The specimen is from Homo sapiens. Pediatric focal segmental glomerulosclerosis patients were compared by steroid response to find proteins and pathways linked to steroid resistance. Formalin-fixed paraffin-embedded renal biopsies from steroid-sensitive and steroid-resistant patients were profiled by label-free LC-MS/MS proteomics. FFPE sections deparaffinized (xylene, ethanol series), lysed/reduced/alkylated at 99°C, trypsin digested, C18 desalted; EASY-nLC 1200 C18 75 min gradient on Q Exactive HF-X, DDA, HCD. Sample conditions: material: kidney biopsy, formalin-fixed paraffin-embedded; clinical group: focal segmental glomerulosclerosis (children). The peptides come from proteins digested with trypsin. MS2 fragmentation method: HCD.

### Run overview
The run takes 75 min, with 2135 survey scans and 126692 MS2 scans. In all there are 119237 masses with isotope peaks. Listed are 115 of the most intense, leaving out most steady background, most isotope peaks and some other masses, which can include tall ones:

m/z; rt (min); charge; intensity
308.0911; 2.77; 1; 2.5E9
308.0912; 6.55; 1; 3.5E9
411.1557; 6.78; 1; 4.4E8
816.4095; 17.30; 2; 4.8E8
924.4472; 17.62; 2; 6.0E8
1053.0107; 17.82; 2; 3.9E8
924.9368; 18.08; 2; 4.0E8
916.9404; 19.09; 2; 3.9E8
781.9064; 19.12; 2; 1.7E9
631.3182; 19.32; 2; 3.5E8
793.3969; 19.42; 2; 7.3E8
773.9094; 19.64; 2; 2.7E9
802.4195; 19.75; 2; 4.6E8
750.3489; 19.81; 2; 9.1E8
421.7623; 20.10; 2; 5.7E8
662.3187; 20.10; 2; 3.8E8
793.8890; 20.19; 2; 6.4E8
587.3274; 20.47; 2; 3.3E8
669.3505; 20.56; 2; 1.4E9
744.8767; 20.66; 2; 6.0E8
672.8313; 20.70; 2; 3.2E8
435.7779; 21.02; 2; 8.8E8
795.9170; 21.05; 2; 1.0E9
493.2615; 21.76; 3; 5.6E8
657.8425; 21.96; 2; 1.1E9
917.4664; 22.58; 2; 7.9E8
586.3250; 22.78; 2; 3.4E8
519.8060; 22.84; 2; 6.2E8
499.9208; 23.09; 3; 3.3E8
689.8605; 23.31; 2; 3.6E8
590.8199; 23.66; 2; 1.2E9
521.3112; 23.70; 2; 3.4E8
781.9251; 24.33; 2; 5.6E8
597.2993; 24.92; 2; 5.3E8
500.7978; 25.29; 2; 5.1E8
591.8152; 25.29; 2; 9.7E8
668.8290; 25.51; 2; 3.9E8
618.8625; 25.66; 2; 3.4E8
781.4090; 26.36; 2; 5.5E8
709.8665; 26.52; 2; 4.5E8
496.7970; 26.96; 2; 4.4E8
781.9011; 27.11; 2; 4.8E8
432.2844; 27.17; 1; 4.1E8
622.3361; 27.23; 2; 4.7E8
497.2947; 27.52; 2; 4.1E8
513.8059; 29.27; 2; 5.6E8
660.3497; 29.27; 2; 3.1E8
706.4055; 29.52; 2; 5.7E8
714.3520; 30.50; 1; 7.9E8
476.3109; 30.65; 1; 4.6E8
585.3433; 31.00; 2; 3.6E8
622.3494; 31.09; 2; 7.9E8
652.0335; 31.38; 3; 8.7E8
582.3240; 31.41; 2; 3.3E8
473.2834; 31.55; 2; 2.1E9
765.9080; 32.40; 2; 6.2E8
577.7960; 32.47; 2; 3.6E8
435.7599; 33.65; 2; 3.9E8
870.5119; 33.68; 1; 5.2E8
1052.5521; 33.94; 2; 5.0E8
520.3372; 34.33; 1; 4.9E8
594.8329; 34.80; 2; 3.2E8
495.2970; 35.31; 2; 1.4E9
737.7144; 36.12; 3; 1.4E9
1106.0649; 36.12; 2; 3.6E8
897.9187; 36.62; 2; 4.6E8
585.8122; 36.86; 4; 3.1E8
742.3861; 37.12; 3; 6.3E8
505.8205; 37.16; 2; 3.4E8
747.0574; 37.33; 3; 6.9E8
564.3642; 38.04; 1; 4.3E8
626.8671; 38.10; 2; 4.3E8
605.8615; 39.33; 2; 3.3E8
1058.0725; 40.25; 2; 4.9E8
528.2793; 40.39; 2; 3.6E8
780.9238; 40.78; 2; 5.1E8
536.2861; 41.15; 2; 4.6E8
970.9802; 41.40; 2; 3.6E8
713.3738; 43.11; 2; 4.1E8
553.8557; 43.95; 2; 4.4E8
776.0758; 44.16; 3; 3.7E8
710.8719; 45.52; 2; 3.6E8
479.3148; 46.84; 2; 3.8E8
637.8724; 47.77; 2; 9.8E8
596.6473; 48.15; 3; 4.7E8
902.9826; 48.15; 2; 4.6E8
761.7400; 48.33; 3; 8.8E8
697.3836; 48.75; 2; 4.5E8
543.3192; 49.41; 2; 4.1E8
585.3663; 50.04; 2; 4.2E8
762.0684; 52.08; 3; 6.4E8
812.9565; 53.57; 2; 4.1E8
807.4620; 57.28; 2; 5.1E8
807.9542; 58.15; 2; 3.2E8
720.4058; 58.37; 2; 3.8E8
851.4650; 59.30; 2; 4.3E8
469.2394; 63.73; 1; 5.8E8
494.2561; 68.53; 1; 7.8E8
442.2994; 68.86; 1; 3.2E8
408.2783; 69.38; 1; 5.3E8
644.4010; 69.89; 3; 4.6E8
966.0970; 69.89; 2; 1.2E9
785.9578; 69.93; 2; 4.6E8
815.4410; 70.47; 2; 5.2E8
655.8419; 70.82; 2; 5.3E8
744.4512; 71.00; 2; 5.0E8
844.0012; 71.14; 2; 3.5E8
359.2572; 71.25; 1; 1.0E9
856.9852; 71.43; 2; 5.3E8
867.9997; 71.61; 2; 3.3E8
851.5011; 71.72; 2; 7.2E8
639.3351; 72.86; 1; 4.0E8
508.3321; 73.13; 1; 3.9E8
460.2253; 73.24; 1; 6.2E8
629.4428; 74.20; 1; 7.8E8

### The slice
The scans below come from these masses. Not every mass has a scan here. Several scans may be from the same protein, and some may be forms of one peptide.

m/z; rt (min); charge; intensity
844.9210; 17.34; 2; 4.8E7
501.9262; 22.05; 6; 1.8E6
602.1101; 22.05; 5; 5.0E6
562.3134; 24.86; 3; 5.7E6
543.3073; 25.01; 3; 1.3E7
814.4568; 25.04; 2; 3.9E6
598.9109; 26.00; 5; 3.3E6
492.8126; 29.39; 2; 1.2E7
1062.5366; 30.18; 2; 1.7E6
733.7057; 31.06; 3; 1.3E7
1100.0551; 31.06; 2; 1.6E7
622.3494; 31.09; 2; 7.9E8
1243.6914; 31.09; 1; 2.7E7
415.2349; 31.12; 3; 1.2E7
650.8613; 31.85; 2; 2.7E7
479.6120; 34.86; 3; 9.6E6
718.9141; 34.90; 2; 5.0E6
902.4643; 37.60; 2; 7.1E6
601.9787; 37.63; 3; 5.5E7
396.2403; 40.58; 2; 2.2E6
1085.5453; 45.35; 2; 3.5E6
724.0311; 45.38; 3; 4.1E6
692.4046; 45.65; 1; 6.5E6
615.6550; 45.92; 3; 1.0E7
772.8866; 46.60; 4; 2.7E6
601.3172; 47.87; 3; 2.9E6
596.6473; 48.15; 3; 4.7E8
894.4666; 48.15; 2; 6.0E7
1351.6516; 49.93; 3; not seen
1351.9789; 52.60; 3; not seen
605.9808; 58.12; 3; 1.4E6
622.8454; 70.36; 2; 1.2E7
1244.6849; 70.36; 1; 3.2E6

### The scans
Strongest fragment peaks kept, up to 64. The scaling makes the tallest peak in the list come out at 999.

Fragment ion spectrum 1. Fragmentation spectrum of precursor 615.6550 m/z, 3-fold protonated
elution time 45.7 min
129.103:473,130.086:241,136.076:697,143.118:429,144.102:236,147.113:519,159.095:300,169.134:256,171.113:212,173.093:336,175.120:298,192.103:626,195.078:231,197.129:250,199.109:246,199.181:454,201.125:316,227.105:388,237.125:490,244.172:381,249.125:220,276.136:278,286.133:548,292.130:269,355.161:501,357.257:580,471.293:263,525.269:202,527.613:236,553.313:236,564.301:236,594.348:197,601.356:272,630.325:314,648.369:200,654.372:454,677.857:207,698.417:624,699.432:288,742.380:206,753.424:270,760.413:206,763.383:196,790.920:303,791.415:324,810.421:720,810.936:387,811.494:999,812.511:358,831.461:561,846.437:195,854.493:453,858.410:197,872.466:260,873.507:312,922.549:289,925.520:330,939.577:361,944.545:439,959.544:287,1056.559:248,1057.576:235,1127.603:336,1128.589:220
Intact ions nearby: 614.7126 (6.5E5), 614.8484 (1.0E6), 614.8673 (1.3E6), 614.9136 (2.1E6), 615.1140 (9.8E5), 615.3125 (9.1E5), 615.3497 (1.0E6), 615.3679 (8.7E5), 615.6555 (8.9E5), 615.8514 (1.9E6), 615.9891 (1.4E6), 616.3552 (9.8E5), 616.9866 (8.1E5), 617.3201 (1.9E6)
Annotation: y1 +R = 175.12 | y4 +ALH[Carbamidomethyl] = 553.31 | y5 +T = 654.37 | y6 +V = 753.42 | y7 +T = 854.49 | y8 +A = 925.52 | y9 +M = 1056.56 | y10 +A = 1127.60 | y10++ = 564.30 | y12++ +QV = 677.86 | y13++ +E = 742.38 | y14++ +P = 790.92 | y14+++ = 527.61 | a2 = 237.13 | int. PEQ = 355.16 | int. PEQVA = 525.27 | imm. Y = 136.08 | y14++ M+1 = 791.42
Proposed sequence: YTPEQVAMATVTALH[Carbamidomethyl]R
Probability: 0.70
From: Fructose-bisphosphate aldolase B (ALDOB, P05062), if the peptide is right

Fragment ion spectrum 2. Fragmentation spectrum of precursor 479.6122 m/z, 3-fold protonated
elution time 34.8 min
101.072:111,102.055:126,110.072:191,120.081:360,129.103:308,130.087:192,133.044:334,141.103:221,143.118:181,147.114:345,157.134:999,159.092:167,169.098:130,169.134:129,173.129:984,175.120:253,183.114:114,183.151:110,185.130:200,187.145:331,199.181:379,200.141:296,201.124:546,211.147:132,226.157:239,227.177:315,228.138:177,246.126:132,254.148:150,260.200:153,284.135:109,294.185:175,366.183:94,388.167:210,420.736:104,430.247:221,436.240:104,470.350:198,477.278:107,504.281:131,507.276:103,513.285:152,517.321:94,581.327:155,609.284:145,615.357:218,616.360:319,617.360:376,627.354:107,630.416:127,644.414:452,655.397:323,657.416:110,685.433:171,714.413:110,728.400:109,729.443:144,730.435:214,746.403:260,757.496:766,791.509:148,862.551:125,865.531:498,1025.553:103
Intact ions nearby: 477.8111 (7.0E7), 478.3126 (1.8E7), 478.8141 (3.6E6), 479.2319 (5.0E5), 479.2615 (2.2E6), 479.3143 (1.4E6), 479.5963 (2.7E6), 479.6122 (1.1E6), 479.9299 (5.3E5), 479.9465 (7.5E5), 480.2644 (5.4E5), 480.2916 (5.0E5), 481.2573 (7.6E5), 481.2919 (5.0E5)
Annotation: y1 +K = 147.11 | y3 +PW = 430.25 | y5 +PK = 655.40 | y7 +PL = 865.53 | y8 +C[Carbamidomethyl] = 1025.55 | y8++ = 513.29 | b2 +AI = 185.13 | y1-H2O = 129.10 | y1-NH3 = 130.09 | a2 = 157.13 | int. NLC[Carbamidomethyl] = 388.17 | imm. C(cam) = 133.04 | imm. W = 159.09
Proposed sequence: AINLC[Carbamidomethyl]PLPKPWK
Probability: 0.99
From: Fructose-bisphosphate aldolase B (ALDOB, P05062)

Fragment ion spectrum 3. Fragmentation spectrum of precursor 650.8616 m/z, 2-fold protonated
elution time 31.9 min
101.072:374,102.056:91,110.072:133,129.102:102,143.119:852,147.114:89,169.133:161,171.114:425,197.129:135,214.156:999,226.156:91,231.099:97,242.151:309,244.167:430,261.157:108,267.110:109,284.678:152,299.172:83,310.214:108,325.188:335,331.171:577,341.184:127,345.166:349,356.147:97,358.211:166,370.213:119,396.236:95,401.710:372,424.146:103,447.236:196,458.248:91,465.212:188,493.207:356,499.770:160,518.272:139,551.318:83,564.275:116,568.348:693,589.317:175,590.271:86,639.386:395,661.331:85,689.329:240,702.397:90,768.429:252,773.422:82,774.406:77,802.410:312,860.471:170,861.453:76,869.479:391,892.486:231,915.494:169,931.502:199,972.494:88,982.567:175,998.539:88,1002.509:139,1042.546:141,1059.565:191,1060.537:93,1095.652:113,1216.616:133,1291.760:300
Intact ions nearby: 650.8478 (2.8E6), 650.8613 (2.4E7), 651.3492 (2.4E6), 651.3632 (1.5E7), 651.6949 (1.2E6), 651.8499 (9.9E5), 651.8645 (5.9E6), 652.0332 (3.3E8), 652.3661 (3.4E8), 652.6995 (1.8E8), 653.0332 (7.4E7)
Annotation: y1 +K = 147.11 | y3 +GG = 261.16 | y4 +W = 447.24 | y5 +A = 518.27 | y6 +A = 589.32 | y7 +L = 702.40 | y8 +A = 773.42 | y9 +S = 860.47 | y10 +A = 931.50 | y11 +Q = 1059.57 | b2 +[Carbamidomethyl]-AL = 242.15 | b3 +Q = 370.21 | y1-H2O = 129.10 | y11-NH3 = 1042.55 | a1 = 101.07 | a2 = 214.16
Proposed sequence: [Carbamidomethyl]-ALQASALAAWGGK
Probability: 0.55
From: Fructose-bisphosphate aldolase B (ALDOB, P05062), if the peptide is right

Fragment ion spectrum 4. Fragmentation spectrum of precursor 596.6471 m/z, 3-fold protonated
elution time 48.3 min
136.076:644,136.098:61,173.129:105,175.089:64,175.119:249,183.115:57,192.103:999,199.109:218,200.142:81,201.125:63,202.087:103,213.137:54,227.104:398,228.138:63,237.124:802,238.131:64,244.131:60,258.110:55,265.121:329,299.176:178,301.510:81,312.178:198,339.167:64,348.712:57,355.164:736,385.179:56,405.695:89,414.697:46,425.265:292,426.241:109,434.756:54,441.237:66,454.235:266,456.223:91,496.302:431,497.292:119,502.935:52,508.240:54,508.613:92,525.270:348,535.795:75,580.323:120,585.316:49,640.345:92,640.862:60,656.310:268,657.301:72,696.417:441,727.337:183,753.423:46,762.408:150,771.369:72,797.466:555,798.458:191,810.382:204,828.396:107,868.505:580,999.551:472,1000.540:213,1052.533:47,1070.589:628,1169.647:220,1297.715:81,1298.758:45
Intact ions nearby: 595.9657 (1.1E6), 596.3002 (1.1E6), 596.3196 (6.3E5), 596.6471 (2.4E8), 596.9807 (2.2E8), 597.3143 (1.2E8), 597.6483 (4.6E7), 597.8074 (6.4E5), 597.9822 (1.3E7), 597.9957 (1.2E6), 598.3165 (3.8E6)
Annotation: y1 +R = 175.12 | y2 +H = 312.18 | y3 +L = 425.27 | y3++ = 213.14 | y4 +A = 496.30 | y5++ +T = 299.18 | y6 +V = 696.42 | y6++ = 348.71 | y7 +T = 797.47 | y8 +A = 868.51 | y8++ = 434.76 | y9 +M = 999.55 | y10 +A = 1070.59 | y10++ = 535.80 | y11 +V = 1169.65 | y11++ = 585.32 | y12 +Q = 1297.72 | y14++ +PE = 762.41 | b2 +YT = 265.12 | y5-NH3 = 580.32 | y8-NH3++ = 426.24 | y12-H2O++ = 640.35 | b7-H2O = 771.37 | a2 = 237.12 | int. TV-CO = 173.13 | int. TV-H2O = 183.12 | int. TP = 199.11 | int. TV = 201.13 | int. PE = 227.10 | int. EQ = 258.11 | int. PEQ = 355.16 | int. PEQV = 454.24 | int. PEQVA = 525.27 | int. PEQVAM = 656.31 | imm. Y = 136.08
Proposed sequence: YTPEQVAMATVTALHR
Probability: 0.99
From: Fructose-bisphosphate aldolase B (ALDOB, P05062)

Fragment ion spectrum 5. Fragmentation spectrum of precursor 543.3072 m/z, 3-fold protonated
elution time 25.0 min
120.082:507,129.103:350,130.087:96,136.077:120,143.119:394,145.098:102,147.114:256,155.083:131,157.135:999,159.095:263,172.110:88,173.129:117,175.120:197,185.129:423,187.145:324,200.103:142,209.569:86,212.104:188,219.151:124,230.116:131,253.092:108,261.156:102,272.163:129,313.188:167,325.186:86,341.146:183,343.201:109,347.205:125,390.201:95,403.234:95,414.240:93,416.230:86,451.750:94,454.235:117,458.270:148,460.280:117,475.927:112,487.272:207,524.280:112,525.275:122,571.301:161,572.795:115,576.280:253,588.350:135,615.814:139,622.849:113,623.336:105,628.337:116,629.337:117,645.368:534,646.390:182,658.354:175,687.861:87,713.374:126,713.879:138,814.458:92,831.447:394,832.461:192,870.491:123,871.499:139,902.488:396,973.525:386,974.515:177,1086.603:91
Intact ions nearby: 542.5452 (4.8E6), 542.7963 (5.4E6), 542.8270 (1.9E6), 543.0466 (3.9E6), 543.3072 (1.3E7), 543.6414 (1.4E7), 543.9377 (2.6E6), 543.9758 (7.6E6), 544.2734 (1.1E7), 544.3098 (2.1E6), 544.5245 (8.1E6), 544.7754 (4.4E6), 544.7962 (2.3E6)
Annotation: y1 +K = 147.11 | y2 +N = 261.16 | y4 +AA = 403.23 | y6 +GK = 588.35 | y7 +G = 645.37 | y8 +W = 831.45 | y8++ = 416.23 | y9 +A = 902.49 | y9++ = 451.75 | y10 +A = 973.53 | y10++ = 487.27 | y11 +L = 1086.60 | y13++ +SA = 622.85 | y14++ +A = 658.35 | b2 +AL = 185.13 | b3 +Q = 313.19 | y1-H2O = 129.10 | y1-NH3 = 130.09 | y7-NH3 = 628.34 | y15-H2O++ = 713.37 | y15-NH3++ = 713.88 | b5-NH3 = 454.24 | b6-H2O = 524.28 | b6-NH3 = 525.28 | a2 = 157.14 | p++ = 814.46 | int. QA-CO = 172.11 | int. QA = 200.10 | int. ASA-H2O = 212.10 | int. ASA = 230.12 | int. SAL = 272.16 | int. ASAL = 343.20
Proposed sequence: ALQASALAAWGGKAANK
Probability: 0.99
From: Fructose-bisphosphate aldolase B (ALDOB, P05062)

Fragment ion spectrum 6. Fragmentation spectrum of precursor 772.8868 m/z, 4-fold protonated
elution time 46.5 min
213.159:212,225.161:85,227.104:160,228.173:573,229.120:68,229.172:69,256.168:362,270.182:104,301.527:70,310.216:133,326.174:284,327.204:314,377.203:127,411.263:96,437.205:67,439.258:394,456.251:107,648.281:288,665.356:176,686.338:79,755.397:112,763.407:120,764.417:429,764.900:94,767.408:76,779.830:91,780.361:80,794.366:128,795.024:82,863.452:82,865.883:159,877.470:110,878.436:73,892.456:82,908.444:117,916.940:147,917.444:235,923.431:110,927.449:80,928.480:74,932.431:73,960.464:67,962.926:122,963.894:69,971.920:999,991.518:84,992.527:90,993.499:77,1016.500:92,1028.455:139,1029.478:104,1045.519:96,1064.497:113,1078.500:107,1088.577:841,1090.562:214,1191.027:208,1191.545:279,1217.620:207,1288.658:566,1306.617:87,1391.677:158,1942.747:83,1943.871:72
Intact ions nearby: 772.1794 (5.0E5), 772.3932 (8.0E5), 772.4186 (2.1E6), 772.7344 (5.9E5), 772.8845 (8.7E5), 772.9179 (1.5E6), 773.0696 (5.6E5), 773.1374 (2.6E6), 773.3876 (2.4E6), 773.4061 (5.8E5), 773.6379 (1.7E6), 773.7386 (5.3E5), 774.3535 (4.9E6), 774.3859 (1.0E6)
Annotation: y3 +TEK = 377.20 | y6 +QYV = 767.41 | y8 +HC[Carbamidomethyl] = 1064.50 | y10 +LE = 1306.62 | y14++ = 865.88 | y16++ +PD = 971.92 | y16+++ = 648.28 | y17++ +I = 1028.46 | y20++ +PEV = 1191.03 | y20+++ = 794.37 | b3 +GLV = 270.18 | y16-H2O++ = 962.93 | int. LVP = 310.22 | int. VEP = 326.17 | int. PIVE = 439.26 | int. PIVEPE = 665.36
Proposed sequence: GLVPIVEPEVIPDGDHDLEHC[Carbamidomethyl]QYVTEK
Probability: 0.90
From: Fructose-bisphosphate aldolase B (ALDOB, P05062)

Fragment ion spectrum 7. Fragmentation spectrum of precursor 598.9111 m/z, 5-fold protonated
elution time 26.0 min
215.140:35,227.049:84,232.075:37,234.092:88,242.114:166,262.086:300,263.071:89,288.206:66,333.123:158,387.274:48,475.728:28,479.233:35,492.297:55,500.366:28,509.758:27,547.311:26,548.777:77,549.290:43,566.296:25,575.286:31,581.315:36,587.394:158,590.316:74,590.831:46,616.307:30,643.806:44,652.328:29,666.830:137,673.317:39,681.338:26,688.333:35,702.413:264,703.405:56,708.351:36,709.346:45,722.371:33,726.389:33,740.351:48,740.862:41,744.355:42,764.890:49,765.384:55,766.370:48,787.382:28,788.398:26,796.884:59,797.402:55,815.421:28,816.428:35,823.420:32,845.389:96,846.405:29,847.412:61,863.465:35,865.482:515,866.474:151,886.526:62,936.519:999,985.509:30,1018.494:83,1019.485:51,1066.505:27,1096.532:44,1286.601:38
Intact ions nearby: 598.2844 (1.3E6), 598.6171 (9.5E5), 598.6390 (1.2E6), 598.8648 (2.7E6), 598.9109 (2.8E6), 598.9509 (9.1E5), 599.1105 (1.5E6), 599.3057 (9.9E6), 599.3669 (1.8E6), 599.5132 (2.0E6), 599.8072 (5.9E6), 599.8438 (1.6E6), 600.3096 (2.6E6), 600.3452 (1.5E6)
Annotation: y4 = 479.23 | y6 +GH = 673.32 | y7 +A = 744.36 | y8 +T = 845.39 | y12 = 1286.60 | y12++ = 643.81 | y16+++ = 581.32 | b6 = 688.33 | b7 +V = 787.38 | b8++ +Y = 475.73 | b11-H2O++ = 616.31 | b12-H2O++ = 666.83
Proposed sequence: ALNDHHVYLEGTLLKPNMVTAGHAC[Carbamidomethyl]TK
Probability: 0.90
From: Fructose-bisphosphate aldolase B (ALDOB, P05062)

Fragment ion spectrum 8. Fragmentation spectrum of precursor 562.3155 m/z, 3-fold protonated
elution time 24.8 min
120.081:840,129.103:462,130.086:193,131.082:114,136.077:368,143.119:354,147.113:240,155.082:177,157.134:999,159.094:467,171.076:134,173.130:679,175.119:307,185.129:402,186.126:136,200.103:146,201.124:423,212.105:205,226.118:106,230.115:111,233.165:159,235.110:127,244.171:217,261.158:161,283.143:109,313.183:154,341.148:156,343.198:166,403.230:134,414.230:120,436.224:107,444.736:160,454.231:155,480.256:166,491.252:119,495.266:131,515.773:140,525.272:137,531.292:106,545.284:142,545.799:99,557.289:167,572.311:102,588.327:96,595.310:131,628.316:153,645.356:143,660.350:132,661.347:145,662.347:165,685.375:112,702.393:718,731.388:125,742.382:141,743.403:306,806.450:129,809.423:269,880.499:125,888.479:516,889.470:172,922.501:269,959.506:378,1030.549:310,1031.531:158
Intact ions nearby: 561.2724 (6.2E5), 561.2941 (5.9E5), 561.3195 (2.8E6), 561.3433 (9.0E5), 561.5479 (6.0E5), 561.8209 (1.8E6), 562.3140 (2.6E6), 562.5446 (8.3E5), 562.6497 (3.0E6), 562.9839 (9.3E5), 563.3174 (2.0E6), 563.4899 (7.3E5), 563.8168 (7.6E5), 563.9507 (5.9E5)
Against scan 5, the neutral mass is about 57.02 Da heavier. Recurring here: scan 5's b2, b3, y1, y2 and y4. Moved by the same mass, divided by the ion's charge: that scan's y7 to 702.39, y8 to 888.48, y8++ to 444.74, y9 to 959.51, y9++ to 480.26.
Annotation: y1 +K = 147.11 | y2 +N = 261.16 | y2++ = 131.08 | y4 +AA = 403.23 | y6 +GK[Carbamidomethyl] = 645.36 | y7 +G = 702.39 | y8 +W = 888.48 | y8++ = 444.74 | y9 +A = 959.51 | y9++ = 480.26 | y10 +A = 1030.55 | y10++ = 515.77 | y11++ +L = 572.31 | b2 +AL = 185.13 | b3 +Q = 313.18 | y1-H2O = 129.10 | y1-NH3 = 130.09 | y7-NH3 = 685.38 | y8-NH3++ = 436.22 | y15-NH3++ = 742.38 | b5-NH3 = 454.23 | b6-NH3 = 525.27 | a2 = 157.13 | int. QA = 200.10 | int. ASA-H2O = 212.11 | int. ASA = 230.12 | int. ASAL = 343.20 | imm. W = 159.09
Proposed sequence: ALQASALAAWGGK[Carbamidomethyl]AANK
Probability: 0.70
From: Fructose-bisphosphate aldolase B (ALDOB, P05062), if the peptide is right

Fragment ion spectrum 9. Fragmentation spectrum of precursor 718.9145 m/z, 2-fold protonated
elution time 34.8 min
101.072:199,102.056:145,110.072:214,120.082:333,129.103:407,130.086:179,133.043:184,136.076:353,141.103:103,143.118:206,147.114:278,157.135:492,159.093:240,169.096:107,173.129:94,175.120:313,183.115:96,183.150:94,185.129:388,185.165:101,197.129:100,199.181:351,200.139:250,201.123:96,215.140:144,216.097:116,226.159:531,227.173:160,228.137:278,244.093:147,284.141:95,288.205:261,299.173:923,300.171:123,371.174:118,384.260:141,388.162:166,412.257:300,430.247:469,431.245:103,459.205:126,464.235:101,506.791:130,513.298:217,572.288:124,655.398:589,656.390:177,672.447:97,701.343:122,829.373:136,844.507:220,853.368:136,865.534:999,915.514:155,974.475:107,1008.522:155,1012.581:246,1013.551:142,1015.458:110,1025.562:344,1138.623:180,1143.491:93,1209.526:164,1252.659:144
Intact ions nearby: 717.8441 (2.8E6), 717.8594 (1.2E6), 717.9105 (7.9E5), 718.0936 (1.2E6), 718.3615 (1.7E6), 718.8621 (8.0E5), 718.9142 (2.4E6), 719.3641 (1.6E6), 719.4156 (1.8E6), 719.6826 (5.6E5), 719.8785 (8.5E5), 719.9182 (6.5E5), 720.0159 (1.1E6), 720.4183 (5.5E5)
Same neutral mass as scan 2, in a different charge state and at about the same time. The peaks in common include that scan's b2, y1, y3, y5, y7 and y8.
Annotation: y1 +K = 147.11 | y3 +PW = 430.25 | y5 +PK = 655.40 | y7 +PL = 865.53 | y8 +C[Carbamidomethyl] = 1025.56 | b2 +AI = 185.13 | b3 +N = 299.17 | b4 +L = 412.26 | b5 +C[Carbamidomethyl] = 572.29 | y1-H2O = 129.10 | y1-NH3 = 130.09 | a2 = 157.14 | a4 = 384.26 | int. LC[Carbamidomethyl]P = 371.17 | imm. C(cam) = 133.04 | imm. W = 159.09
Proposed sequence: AINLC[Carbamidomethyl]PLPKPWK
Probability: 0.99
From: Fructose-bisphosphate aldolase B (ALDOB, P05062)

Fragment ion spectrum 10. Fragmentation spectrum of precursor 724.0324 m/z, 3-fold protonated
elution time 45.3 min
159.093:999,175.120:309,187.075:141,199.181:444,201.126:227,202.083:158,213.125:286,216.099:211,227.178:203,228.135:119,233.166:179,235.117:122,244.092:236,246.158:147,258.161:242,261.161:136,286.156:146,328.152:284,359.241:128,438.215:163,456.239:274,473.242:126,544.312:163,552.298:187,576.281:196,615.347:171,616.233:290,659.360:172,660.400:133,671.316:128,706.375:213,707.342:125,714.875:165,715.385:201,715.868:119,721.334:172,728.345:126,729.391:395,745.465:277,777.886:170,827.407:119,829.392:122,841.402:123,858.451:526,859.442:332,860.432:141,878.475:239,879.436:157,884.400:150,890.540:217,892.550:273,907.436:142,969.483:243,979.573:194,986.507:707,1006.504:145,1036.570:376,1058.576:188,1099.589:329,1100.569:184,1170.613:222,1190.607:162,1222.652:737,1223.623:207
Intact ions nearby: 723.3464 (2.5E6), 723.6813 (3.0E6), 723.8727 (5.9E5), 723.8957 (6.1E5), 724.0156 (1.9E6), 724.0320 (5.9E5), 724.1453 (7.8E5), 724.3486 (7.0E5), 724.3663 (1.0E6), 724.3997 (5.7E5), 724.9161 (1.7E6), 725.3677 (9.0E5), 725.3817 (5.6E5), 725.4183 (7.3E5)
Annotation: y1 +R = 175.12 | y2 +A = 246.16 | y3 +L = 359.24 | y5 +NA = 544.31 | y6 +A = 615.35 | y7 +N = 729.39 | y8 +E = 858.45 | y9 +Q = 986.51 | y10 +I = 1099.59 | y11 +A = 1170.61 | b2 +[Formyl]-IA = 213.13 | b3 +D = 328.15 | b5 +QC[Carbamidomethyl] = 616.23 | y8-NH3 = 841.40 | y9-NH3 = 969.48
Proposed sequence: [Formyl]-IADQC[Carbamidomethyl]PSSLAIQENANALAR
Probability: 0.85
From: Fructose-bisphosphate aldolase B (ALDOB, P05062)

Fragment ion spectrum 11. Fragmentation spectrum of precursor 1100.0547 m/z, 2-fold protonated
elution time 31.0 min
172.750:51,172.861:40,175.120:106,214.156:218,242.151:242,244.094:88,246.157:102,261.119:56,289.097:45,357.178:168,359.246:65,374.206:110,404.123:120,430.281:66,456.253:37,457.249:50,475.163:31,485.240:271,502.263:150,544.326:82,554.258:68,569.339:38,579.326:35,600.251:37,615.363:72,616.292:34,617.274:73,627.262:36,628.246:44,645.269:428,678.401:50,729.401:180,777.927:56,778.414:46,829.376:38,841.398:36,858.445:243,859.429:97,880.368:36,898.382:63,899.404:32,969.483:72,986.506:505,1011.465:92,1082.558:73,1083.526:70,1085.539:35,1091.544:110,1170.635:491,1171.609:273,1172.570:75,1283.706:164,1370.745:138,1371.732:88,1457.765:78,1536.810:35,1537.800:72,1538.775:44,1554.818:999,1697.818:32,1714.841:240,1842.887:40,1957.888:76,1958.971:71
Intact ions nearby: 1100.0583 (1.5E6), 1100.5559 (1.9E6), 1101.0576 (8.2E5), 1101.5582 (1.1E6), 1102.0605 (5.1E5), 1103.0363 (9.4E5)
Compared with scan 10, this peptide measures about 29.02 Da heavier. The peaks in common include scan 10's y1, y2, y3, y5, y7, y8, y9 and y11. Moved by the same mass: scan 10's b2 to 242.15, b3 to 357.18.
Annotation: y1 +R = 175.12 | y2 +A = 246.16 | y3 +L = 359.25 | y4 +A = 430.28 | y5 +N = 544.33 | y6 +A = 615.36 | y7 +N = 729.40 | y8 +E = 858.45 | y9 +Q = 986.51 | y11 +AI = 1170.64 | y12 +L = 1283.71 | y13 +S = 1370.75 | y14 +S = 1457.77 | y15 +P = 1554.82 | y15++ = 777.93 | y16 +C[Carbamidomethyl] = 1714.84 | y17 +Q = 1842.89 | b2 +[Carbamidomethyl]-IA = 242.15 | b3 +D = 357.18 | b4 +Q = 485.24 | b5 +C[Carbamidomethyl] = 645.27 | y9-NH3 = 969.48 | y10-NH3 = 1082.56 | y15-H2O = 1536.81 | y15-NH3 = 1537.80 | y16-NH3 = 1697.82 | b5-H2O = 627.26 | b5-NH3 = 628.25 | b8-H2O = 898.38 | b9-H2O = 1011.47 | a2 = 214.16 | a5 = 617.27 | p-NH3++ = 1091.54 | int. DQ = 244.09 | int. QC[Carbamidomethyl] = 289.10 | int. DQC[Carbamidomethyl] = 404.12 | int. ADQC[Carbamidomethyl] = 475.16
Proposed sequence: [Carbamidomethyl]-IADQC[Carbamidomethyl]PSSLAIQENANALAR
Probability: 0.70
From: Fructose-bisphosphate aldolase B (ALDOB, P05062), if the peptide is right

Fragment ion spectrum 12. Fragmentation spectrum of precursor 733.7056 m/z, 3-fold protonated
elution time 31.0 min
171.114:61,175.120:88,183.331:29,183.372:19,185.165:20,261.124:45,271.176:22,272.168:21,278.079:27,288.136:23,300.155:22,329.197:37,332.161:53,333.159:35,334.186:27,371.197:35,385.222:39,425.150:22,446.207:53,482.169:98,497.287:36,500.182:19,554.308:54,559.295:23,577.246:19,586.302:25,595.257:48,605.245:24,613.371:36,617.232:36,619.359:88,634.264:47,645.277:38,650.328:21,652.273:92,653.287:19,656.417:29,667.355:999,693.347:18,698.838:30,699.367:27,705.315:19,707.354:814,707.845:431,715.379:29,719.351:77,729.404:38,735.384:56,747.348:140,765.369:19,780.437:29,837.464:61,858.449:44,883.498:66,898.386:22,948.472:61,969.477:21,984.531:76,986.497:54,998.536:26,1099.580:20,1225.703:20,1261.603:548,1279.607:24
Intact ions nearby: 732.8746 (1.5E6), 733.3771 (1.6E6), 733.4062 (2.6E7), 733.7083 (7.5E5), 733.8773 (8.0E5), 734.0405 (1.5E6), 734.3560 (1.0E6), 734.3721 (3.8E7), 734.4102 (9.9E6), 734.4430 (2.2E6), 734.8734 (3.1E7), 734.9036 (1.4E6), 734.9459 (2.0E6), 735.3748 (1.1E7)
Annotation: y1 +R = 175.12 | y7 = 729.40 | y8 +E = 858.45 | y9 +Q = 986.50 | y10 +I = 1099.58 | b1 +[Carbamidomethyl]-I = 171.11 | b5 = 645.28 | y9-NH3 = 969.48 | b8-H2O = 898.39
Proposed sequence: [Carbamidomethyl]-IADQC[Carbamidomethyl]PSSLAIQENANALAR
Probability: 0.40
From: Fructose-bisphosphate aldolase B (ALDOB, P05062), if the peptide is right

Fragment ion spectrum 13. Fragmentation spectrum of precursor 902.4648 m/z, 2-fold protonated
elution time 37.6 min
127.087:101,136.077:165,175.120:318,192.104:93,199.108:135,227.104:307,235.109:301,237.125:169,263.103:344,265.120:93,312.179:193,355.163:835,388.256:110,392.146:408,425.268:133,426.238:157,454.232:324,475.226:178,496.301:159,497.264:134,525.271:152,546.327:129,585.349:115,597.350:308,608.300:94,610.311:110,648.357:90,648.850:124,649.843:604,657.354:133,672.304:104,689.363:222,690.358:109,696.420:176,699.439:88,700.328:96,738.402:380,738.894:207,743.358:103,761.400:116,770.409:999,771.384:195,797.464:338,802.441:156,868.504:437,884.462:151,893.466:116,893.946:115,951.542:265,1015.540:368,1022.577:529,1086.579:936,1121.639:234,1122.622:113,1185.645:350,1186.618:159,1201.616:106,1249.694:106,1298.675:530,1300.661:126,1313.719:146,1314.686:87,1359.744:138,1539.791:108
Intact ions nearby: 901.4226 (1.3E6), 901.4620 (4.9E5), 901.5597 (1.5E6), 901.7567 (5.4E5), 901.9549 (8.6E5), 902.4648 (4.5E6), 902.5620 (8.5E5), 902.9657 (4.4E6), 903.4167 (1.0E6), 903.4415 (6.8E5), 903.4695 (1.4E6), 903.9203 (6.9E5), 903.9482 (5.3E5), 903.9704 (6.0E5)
Compared with scan 4, the neutral mass is about 16.00 Da heavier. Shared peaks include that scan's b2, y1, y2, y3, y4, y6, y7 and y8. Shifted by that mass, divided by the ion's charge: that scan's y9 to 1015.54, y10 to 1086.58, y11 to 1185.65, y12 to 1313.72, y14++ to 770.41.
Annotation: y1 +R = 175.12 | y2 +H = 312.18 | y3 +L = 425.27 | y4 +A = 496.30 | y5 +T = 597.35 | y6 +V = 696.42 | y7 +T = 797.46 | y8 +A = 868.50 | y9 +M[Oxidation] = 1015.54 | y10 +A = 1086.58 | y11 +V = 1185.65 | y12 +Q = 1313.72 | y12++ = 657.35 | y14 +PE = 1539.79 | y14++ = 770.41 | b2 +YT = 265.12 | y8-NH3++ = 426.24 | y9-CH4SO = 951.54 | y10-CH4SO = 1022.58 | y12-H2O++ = 648.36 | y12-NH3++ = 648.85 | y14-CH4SO++ = 738.40 | y14-H2O++ = 761.40 | b6-H2O = 700.33 | a2 = 237.13 | p-H2O++ = 893.47 | p-NH3++ = 893.95 | int. TP = 199.11 | int. PE = 227.10 | int. PEQ = 355.16 | int. PEQV = 454.23 | int. PEQVA = 525.27 | int. PEQVAM[Oxidation] = 672.30 | imm. Y = 136.08
Proposed sequence: YTPEQVAM[Oxidation]ATVTALHR
Probability: 0.99
From: Fructose-bisphosphate aldolase B (ALDOB, P05062)

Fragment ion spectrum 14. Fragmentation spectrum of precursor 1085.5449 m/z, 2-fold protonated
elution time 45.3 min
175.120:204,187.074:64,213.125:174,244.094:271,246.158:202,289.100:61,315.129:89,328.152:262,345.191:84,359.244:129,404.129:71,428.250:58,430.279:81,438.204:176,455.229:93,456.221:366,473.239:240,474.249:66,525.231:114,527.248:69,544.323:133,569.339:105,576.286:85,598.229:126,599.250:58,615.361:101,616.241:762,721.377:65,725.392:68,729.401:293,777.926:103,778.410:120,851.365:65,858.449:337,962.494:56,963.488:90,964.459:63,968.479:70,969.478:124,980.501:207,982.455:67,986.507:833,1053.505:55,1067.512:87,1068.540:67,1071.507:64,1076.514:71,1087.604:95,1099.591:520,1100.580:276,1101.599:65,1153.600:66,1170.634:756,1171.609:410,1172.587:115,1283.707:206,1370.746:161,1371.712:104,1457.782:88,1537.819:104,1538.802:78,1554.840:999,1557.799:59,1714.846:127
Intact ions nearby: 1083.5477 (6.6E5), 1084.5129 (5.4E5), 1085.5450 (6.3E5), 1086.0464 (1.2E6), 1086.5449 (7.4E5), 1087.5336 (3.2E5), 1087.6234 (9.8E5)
Same neutral mass as scan 10, in a different charge state and at about the same time. Shared peaks include scan 10's y3, y5, y6, y7, y8, y9, y10 and y11.
Annotation: y1 +R = 175.12 | y2 +A = 246.16 | y3 +L = 359.24 | y4 +A = 430.28 | y5 +N = 544.32 | y6 +A = 615.36 | y7 +N = 729.40 | y8 +E = 858.45 | y9 +Q = 986.51 | y10 +I = 1099.59 | y11 +A = 1170.63 | y12 +L = 1283.71 | y13 +S = 1370.75 | y14 +S = 1457.78 | y15 +P = 1554.84 | y15++ = 777.93 | y16 +C[Carbamidomethyl] = 1714.85 | b2 +[Formyl]-IA = 213.13 | b3 +D = 328.15 | b5 +QC[Carbamidomethyl] = 616.24 | y9-NH3 = 969.48 | y11-NH3 = 1153.60 | y15-NH3 = 1537.82 | b4-H2O = 438.20 | b5-H2O = 598.23 | int. AD = 187.07 | int. DQ = 244.09 | int. QC[Carbamidomethyl] = 289.10 | int. ADQ = 315.13 | int. DQC[Carbamidomethyl] = 404.13
Proposed sequence: [Formyl]-IADQC[Carbamidomethyl]PSSLAIQENANALAR
Probability: 0.85
From: Fructose-bisphosphate aldolase B (ALDOB, P05062)

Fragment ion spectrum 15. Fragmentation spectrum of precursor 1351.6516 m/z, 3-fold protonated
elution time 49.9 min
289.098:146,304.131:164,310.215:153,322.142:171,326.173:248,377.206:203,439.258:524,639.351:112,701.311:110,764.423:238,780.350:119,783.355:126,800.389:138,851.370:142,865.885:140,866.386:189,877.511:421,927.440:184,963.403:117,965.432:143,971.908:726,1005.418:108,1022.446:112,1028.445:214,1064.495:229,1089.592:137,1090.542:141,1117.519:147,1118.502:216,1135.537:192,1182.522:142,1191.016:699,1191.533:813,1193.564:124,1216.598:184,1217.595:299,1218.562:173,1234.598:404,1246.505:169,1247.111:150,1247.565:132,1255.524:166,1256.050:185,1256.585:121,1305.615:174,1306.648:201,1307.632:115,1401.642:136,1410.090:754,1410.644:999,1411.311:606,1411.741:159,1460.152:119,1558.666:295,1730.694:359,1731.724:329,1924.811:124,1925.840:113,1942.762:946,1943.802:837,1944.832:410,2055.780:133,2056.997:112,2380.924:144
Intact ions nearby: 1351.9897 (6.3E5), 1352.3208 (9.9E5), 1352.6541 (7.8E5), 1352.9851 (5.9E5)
Relative to scan 6, this peptide measures about 964.41 Da heavier. The peaks in common include that scan's y3, y8, y14++, y16++, y17++ and y20++. Moved by the same mass: scan 6's b3 to 1234.60 (b11 here).
Annotation: y3 +TEK = 377.21 | y5 +YV = 639.35 | y7 +C[Carbamidomethyl]Q = 927.44 | y8 +H = 1064.50 | y12 = 1558.67 | y14++ +GD = 865.89 | y16++ +PD = 971.91 | y17++ +I = 1028.45 | y20++ +PEV = 1191.02 | b3 +YAS = 322.14 | b7 = 851.37 | b8 +N = 965.43 | b9 +G = 1022.45 | b10 +L = 1135.54 | b11 +V = 1234.60 | y16-H2O = 1924.81 | y16-NH3 = 1925.84 | y16-NH3++ = 963.40 | y20-NH3++ = 1182.52 | y24-NH3++ = 1401.64 | b3-H2O = 304.13 | b9-NH3 = 1005.42 | b10-H2O = 1117.52 | b10-NH3 = 1118.50 | b11-H2O = 1216.60 | b11-NH3 = 1217.60 | b24-H2O++ = 1307.63 | int. LVP = 310.22 | int. VEP = 326.17 | int. PIVE = 439.26 | y14++ M+1 = 866.39
Proposed sequence: YASIC[Carbamidomethyl]QQNGLVPIVEPEVIPDGDHDLEHC[Carbamidomethyl]QYVTEK
Probability: 0.90
From: Fructose-bisphosphate aldolase B (ALDOB, P05062)

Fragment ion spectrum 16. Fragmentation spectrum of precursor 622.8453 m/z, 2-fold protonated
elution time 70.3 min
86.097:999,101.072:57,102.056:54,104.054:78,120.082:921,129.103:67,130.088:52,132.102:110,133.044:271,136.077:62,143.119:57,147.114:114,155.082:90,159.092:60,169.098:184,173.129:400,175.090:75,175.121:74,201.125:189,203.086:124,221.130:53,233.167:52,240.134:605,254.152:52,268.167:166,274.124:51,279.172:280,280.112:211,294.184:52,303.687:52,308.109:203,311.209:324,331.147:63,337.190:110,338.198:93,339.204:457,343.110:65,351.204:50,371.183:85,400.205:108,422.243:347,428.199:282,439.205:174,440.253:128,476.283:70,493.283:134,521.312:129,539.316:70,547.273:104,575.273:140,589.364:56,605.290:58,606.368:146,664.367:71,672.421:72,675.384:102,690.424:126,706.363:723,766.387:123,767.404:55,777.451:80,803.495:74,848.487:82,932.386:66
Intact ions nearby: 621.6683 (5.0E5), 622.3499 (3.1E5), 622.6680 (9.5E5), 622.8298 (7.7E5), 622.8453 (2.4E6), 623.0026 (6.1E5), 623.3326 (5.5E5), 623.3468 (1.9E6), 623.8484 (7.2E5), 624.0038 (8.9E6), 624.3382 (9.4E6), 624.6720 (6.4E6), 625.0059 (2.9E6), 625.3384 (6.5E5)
Annotation: y1 +L = 132.10 | y2 +F = 279.17 | y3 +C[Carbamidomethyl] = 439.21 | y6 +PGI = 706.36 | b2 +TV = 201.13 | b5 +PAA = 440.25 | b4-H2O = 351.20 | b5-H2O = 422.24 | b6-H2O = 521.31 | b8-H2O = 675.38 | a2 = 173.13 | int. PG = 155.08 | int. PA = 169.10 | int. PAA = 240.13 | int. VPG = 254.15 | int. VPA = 268.17 | int. IC[Carbamidomethyl] = 274.12 | int. C[Carbamidomethyl]F-CO = 280.11 | int. C[Carbamidomethyl]F = 308.11 | int. GIC[Carbamidomethyl] = 331.15 | int. VPAA = 339.20 | int. PGIC[Carbamidomethyl] = 428.20 | int. PAAVPG = 493.28 | imm. L/I = 86.10 | imm. F = 120.08 | imm. C(cam) = 133.04
Proposed sequence: TVPAAVPGIC[Carbamidomethyl]FL
Probability: 0.99
From: Fructose-bisphosphate aldolase B (ALDOB, P05062)

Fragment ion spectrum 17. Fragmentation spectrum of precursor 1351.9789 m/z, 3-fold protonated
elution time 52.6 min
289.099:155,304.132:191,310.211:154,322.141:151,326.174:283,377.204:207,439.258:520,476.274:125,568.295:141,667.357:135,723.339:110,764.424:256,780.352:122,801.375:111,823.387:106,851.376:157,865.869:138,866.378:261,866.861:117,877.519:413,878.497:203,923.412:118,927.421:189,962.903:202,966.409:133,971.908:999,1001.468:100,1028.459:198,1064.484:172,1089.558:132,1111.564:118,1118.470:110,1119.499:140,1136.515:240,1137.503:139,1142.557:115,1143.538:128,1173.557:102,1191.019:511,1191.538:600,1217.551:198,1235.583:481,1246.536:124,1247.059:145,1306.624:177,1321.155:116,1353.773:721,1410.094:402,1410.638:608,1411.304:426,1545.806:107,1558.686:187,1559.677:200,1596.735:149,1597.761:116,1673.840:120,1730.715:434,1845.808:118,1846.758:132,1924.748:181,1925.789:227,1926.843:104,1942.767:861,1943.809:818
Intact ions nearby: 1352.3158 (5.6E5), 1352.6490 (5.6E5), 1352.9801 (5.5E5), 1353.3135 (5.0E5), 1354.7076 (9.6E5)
Compared with scan 15, this peptide measures about 0.98 Da heavier. The peaks in common include scan 15's y3, y7, y8, y12, y14++, y16++, y17++ and y20++. Shifted by that mass: that scan's b8 to 966.41, b10 to 1136.52, b11 to 1235.58.
Annotation: y3 +TEK = 377.20 | y4 +V = 476.27 | y7 +C[Carbamidomethyl]QY = 927.42 | y8 +H = 1064.48 | y10 +LE = 1306.62 | y12 +HD = 1558.69 | y14 +GD = 1730.72 | y14++ = 865.87 | y16++ +PD = 971.91 | y17++ +I = 1028.46 | y20++ +PEV = 1191.02 | b3 +YAS = 322.14 | b7 = 851.38 | b8 +N[Deamidated] = 966.41 | b10 +GL = 1136.52 | b11 +V = 1235.58 | b15 = 1673.84 | y16-NH3 = 1925.79 | y16-H2O++ = 962.90 | y21-H2O++ = 1246.54 | y21-NH3++ = 1247.06 | b3-H2O = 304.13 | b10-NH3 = 1119.50 | b11-H2O = 1217.55 | int. LVP = 310.21 | int. VEP = 326.17 | int. PIVE = 439.26 | y14++ M+1 = 866.38 | y12 M+1 = 1559.68
Proposed sequence: YASIC[Carbamidomethyl]QQN[Deamidated]GLVPIVEPEVIPDGDHDLEHC[Carbamidomethyl]QYVTEK
Probability: 0.85
From: Fructose-bisphosphate aldolase B (ALDOB, P05062)

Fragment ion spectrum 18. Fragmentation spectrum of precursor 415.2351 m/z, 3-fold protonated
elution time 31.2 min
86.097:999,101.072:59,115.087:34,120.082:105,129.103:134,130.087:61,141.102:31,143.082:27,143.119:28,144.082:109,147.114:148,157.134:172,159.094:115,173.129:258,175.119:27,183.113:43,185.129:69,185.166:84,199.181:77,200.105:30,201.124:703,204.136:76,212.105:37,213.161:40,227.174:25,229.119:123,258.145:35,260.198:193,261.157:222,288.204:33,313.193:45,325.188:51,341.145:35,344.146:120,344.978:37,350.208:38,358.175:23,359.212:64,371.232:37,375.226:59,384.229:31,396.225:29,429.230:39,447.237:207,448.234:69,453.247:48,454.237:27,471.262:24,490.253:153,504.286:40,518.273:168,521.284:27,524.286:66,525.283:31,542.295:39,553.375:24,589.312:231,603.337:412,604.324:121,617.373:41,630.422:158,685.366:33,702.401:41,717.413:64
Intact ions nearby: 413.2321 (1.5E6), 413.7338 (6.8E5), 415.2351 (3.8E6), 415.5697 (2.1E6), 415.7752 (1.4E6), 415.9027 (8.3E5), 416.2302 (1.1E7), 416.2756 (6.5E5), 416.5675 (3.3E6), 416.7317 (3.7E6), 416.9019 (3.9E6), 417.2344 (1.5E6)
Relative to scan 5, this peptide measures about 384.22 Da lighter. Shared peaks include that scan's b2, b3 and y1. Shifted by that mass: scan 5's y6 to 204.14 (y2 here), y7 to 261.16 (y3 here), y8 to 447.24 (y4 here), y9 to 518.27 (y5 here), y10 to 589.31 (y6 here).
Annotation: y1 +K = 147.11 | y2 +G = 204.14 | y3 +G = 261.16 | y4 +W = 447.24 | y5 +A = 518.27 | y6 +A = 589.31 | y7 +L = 702.40 | b2 +AL = 185.13 | b3 +Q = 313.19 | b4 +A = 384.23 | b5 +S = 471.26 | b6 +A = 542.30 | y1-H2O = 129.10 | y1-NH3 = 130.09 | y7-NH3 = 685.37 | y11-H2O++ = 521.28 | b5-H2O = 453.25 | b5-NH3 = 454.24 | b6-H2O = 524.29 | a2 = 157.13 | int. AA-CO = 115.09 | int. AA = 143.08 | int. QA = 200.11 | int. QASA = 358.18 | imm. L/I = 86.10 | imm. Q = 101.07 | imm. W = 159.09
Proposed sequence: ALQASALAAWGGK
Probability: 0.99
From: Fructose-bisphosphate aldolase B (ALDOB, P05062)

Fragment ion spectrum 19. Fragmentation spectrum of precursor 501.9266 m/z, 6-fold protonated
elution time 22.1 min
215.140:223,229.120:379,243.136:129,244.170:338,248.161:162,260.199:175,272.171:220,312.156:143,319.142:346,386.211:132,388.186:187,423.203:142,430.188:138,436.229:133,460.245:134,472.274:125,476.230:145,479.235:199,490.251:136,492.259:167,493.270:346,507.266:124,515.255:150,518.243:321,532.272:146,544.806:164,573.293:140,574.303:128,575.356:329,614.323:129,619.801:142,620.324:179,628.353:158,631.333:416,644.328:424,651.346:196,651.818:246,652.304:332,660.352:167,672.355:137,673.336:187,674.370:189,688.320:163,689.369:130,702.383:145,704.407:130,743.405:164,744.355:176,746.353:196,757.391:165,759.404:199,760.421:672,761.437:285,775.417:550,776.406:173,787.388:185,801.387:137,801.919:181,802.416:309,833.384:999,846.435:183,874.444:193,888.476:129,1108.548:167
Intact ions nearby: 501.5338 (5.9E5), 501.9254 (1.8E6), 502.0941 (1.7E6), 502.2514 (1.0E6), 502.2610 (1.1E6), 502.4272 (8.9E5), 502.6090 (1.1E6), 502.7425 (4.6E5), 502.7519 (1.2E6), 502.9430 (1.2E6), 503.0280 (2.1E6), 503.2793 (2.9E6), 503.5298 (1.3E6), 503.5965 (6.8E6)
Compared with scan 7, this peptide measures about 16.00 Da heavier. Recurring here: scan 7's b6, b7, y4 and y7.
Annotation: y2 +TK = 248.16 | y4 +AC[Carbamidomethyl] = 479.24 | y7 +AGH = 744.36 | y8++ +T = 423.20 | b6 = 688.32 | b7 +V = 787.39 | b9++ +YL = 532.27
Proposed sequence: ALNDHHVYLEGTLLKPNM[Oxidation]VTAGHAC[Carbamidomethyl]TK
Probability: 0.90
From: Fructose-bisphosphate aldolase B (ALDOB, P05062)

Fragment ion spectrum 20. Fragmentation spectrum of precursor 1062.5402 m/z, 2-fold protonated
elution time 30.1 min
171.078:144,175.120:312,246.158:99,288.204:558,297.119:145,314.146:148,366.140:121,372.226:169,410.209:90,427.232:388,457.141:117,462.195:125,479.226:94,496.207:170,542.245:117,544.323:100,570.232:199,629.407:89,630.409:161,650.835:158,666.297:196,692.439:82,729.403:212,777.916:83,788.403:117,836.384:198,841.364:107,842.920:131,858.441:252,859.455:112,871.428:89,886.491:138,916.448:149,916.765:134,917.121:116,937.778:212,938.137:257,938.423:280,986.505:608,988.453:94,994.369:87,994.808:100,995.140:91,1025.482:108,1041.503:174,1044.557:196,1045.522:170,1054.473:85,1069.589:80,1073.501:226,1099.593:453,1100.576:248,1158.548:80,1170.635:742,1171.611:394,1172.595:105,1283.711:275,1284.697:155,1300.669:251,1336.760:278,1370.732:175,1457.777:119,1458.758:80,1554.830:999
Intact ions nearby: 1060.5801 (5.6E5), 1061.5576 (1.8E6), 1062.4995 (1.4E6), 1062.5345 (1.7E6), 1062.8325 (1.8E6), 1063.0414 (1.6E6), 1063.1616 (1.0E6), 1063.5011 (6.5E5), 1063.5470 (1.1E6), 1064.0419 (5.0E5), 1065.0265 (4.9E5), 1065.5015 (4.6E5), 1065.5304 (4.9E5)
Relative to scan 14, the neutral mass is about 46.01 Da lighter. Recurring here: that scan's y9, y10, y11, y12, y13, y14, y15 and y15++. Shifted by that mass: scan 14's b5 to 570.23.
Annotation: y1 +R = 175.12 | y2 +A = 246.16 | y5 +NAL = 544.32 | y7 +NA = 729.40 | y8 +E = 858.44 | y9 +Q = 986.51 | y10 +I = 1099.59 | y11 +A = 1170.64 | y12 +L = 1283.71 | y13 +S = 1370.73 | y14 +S = 1457.78 | y15 +P = 1554.83 | y15++ = 777.92 | b4 = 410.21 | b5 +C[Carbamidomethyl] = 570.23 | b8 +PSS = 841.36 | b10 +LA = 1025.48 | a5 = 542.25 | int. AD[Dehydrated]Q = 297.12
Proposed sequence: IAD[Dehydrated]QC[Carbamidomethyl]PSSLAIQENANALAR
Probability: 0.85
From: Fructose-bisphosphate aldolase B (ALDOB, P05062)

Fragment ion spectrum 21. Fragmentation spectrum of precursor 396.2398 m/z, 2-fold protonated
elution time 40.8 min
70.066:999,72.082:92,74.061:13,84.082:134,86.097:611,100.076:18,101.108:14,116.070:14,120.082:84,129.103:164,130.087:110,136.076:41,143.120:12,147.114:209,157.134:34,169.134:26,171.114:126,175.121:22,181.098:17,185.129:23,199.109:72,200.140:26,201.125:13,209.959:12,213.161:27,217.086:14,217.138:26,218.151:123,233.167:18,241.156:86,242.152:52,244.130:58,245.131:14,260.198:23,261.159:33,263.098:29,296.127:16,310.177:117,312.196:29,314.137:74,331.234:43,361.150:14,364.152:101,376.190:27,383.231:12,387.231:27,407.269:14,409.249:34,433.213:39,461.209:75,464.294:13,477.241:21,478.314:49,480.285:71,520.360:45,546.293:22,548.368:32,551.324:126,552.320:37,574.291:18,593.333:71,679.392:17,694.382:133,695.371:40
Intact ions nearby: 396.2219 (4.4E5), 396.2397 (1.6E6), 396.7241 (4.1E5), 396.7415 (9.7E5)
Annotation: y1 +K = 147.11 | y2 +Y = 310.18 | y3 +V = 409.25 | y4 +A = 480.29 | y5 +A = 551.32 | b2 +[Formyl]-VL = 241.16 | b3 +A = 312.20 | b4 +A = 383.23 | y1-H2O = 129.10 | y1-NH3 = 130.09 | b5-H2O = 464.29 | a1 = 100.08 | a2 = 213.16 | p-H2O++ = 387.23 | int. AAV = 242.15 | imm. V = 72.08 | imm. K-NH3 = 84.08 | imm. L/I = 86.10 | imm. K = 101.11 | imm. Y = 136.08
Proposed sequence: [Formyl]-VLAAVYK
Probability: 0.85
From: Fructose-bisphosphate aldolase B (ALDOB, P05062) (or a close relative)

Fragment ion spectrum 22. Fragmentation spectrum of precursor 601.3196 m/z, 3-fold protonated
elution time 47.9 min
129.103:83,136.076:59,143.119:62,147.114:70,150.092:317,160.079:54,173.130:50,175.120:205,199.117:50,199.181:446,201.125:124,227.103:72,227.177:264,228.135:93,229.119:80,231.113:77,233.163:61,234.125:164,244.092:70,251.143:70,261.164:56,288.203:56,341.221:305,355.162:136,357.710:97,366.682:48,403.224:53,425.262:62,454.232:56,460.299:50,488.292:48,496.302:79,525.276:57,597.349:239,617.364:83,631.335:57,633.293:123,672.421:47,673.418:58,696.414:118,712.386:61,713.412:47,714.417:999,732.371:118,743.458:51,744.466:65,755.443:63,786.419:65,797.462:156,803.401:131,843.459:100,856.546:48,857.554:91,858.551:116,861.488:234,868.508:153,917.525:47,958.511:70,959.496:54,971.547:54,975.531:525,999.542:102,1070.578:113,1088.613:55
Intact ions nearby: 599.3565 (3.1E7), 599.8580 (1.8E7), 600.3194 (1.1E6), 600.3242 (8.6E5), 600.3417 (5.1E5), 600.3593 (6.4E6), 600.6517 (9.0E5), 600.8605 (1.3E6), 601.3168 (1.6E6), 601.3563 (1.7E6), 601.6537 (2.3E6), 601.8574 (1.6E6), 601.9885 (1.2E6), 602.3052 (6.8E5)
Compared with scan 4, this peptide measures about 14.02 Da heavier. Recurring here: that scan's y1, y3, y4, y6, y7, y8, y9 and y10.
Annotation: y1 +R = 175.12 | y3 +LH = 425.26 | y4 +A = 496.30 | y5 +T = 597.35 | y6 +V = 696.41 | y7 +T = 797.46 | y8 +A = 868.51 | y9 +M = 999.54 | y10 +A = 1070.58 | b5 = 633.29 | b6 +V = 732.37 | b7 +A = 803.40 | y13-NH3++ = 712.39 | imm. Y = 136.08
Proposed sequence: YTPE[Methyl]QVAMATVTALHR
Probability: 0.80
From: Fructose-bisphosphate aldolase B (ALDOB, P05062), if the peptide is right

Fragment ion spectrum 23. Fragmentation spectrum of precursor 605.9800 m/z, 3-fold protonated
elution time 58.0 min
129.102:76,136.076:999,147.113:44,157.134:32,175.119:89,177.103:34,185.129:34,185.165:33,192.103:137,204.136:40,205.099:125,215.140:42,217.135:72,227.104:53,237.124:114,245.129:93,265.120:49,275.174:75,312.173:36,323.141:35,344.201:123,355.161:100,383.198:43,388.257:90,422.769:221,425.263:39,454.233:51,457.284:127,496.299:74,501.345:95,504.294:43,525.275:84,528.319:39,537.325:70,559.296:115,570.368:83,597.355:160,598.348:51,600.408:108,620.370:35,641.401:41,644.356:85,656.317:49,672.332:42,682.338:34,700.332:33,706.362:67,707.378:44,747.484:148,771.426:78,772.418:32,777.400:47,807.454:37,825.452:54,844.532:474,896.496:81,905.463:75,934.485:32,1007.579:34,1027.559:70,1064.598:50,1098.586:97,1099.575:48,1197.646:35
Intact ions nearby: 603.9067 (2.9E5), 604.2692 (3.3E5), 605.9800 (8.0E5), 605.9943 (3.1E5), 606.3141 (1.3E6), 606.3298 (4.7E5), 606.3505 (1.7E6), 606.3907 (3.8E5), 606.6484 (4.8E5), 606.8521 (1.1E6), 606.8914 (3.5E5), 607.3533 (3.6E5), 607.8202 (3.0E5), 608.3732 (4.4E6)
Against scan 4, this peptide measures about 28.00 Da heavier. Shared peaks include that scan's b2, y1, y2, y3 and y4. Moved by the same mass: that scan's y7 to 825.45, y8 to 896.50, y10 to 1098.59, y11 to 1197.65.
Annotation: y1 +R = 175.12 | y2 +H = 312.17 | y3 +L = 425.26 | y4 +A = 496.30 | y5 +T = 597.36 | y7 +T[Formyl]V = 825.45 | y8 +A = 896.50 | y10 +AM = 1098.59 | y11 +V = 1197.65 | b2 +YT = 265.12 | y7-H2O = 807.45 | b6-H2O = 700.33 | a2 = 237.12 | int. PEQ = 355.16 | int. PEQV = 454.23 | imm. Y = 136.08
Proposed sequence: YTPEQVAMAT[Formyl]VTALHR
Probability: 0.85
From: Fructose-bisphosphate aldolase B (ALDOB, P05062)

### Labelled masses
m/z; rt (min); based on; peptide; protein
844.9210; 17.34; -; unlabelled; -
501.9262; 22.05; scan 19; ALNDHHVYLEGTLLKPNM[Oxidation]VTAGHAC[Carbamidomethyl]TK; ALDOB
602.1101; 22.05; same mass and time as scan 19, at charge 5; ALNDHHVYLEGTLLKPNM[Oxidation]VTAGHAC[Carbamidomethyl]TK; ALDOB
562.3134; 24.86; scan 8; ALQASALAAWGGK[Carbamidomethyl]AANK (uncertain); ALDOB, if the peptide is right
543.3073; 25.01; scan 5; ALQASALAAWGGKAANK; ALDOB
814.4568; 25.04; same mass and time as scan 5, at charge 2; ALQASALAAWGGKAANK; ALDOB
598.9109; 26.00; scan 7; ALNDHHVYLEGTLLKPNMVTAGHAC[Carbamidomethyl]TK; ALDOB
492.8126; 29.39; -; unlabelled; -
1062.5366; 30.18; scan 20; IAD[Dehydrated]QC[Carbamidomethyl]PSSLAIQENANALAR; ALDOB
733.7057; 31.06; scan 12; [Carbamidomethyl]-IADQC[Carbamidomethyl]PSSLAIQENANALAR (only a guess); ALDOB, if the peptide is right
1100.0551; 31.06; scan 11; [Carbamidomethyl]-IADQC[Carbamidomethyl]PSSLAIQENANALAR (uncertain); ALDOB, if the peptide is right
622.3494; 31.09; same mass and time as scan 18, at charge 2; ALQASALAAWGGK; ALDOB
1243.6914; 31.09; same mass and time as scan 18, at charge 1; ALQASALAAWGGK; ALDOB
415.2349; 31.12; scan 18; ALQASALAAWGGK; ALDOB
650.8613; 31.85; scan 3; [Carbamidomethyl]-ALQASALAAWGGK (uncertain); ALDOB, if the peptide is right
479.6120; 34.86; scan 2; AINLC[Carbamidomethyl]PLPKPWK; ALDOB
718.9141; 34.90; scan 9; AINLC[Carbamidomethyl]PLPKPWK; ALDOB
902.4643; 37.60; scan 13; YTPEQVAM[Oxidation]ATVTALHR; ALDOB
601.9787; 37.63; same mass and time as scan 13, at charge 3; YTPEQVAM[Oxidation]ATVTALHR; ALDOB
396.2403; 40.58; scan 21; [Formyl]-VLAAVYK; ALDOB (or a close relative)
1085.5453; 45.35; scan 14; [Formyl]-IADQC[Carbamidomethyl]PSSLAIQENANALAR; ALDOB
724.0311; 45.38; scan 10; [Formyl]-IADQC[Carbamidomethyl]PSSLAIQENANALAR; ALDOB
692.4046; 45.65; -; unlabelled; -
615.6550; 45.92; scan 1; YTPEQVAMATVTALH[Carbamidomethyl]R (uncertain); ALDOB, if the peptide is right
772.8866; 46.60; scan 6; GLVPIVEPEVIPDGDHDLEHC[Carbamidomethyl]QYVTEK; ALDOB
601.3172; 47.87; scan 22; YTPE[Methyl]QVAMATVTALHR (uncertain); ALDOB, if the peptide is right
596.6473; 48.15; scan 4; YTPEQVAMATVTALHR; ALDOB
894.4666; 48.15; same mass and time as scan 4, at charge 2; YTPEQVAMATVTALHR; ALDOB
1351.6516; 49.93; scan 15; YASIC[Carbamidomethyl]QQNGLVPIVEPEVIPDGDHDLEHC[Carbamidomethyl]QYVTEK; ALDOB
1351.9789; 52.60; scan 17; YASIC[Carbamidomethyl]QQN[Deamidated]GLVPIVEPEVIPDGDHDLEHC[Carbamidomethyl]QYVTEK; ALDOB
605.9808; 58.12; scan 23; YTPEQVAMAT[Formyl]VTALHR; ALDOB
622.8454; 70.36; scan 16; TVPAAVPGIC[Carbamidomethyl]FL; ALDOB
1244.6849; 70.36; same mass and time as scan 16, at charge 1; TVPAAVPGIC[Carbamidomethyl]FL; ALDOB

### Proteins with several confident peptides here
- Scans 2, 4, 5, 6, 7, 9, 10, 13, 14, 15, 16, 17, 18, 19, 20, 21 and 23: 10 peptides of Fructose-bisphosphate aldolase B (ALDOB, P05062). These scans cover residues 154-242, 244-271, 286-297 and 305-321 of its 364 residues. 1 of the peptides could also come from a close relative. Scans 1, 3, 8, 11, 12 and 22 may belong here too.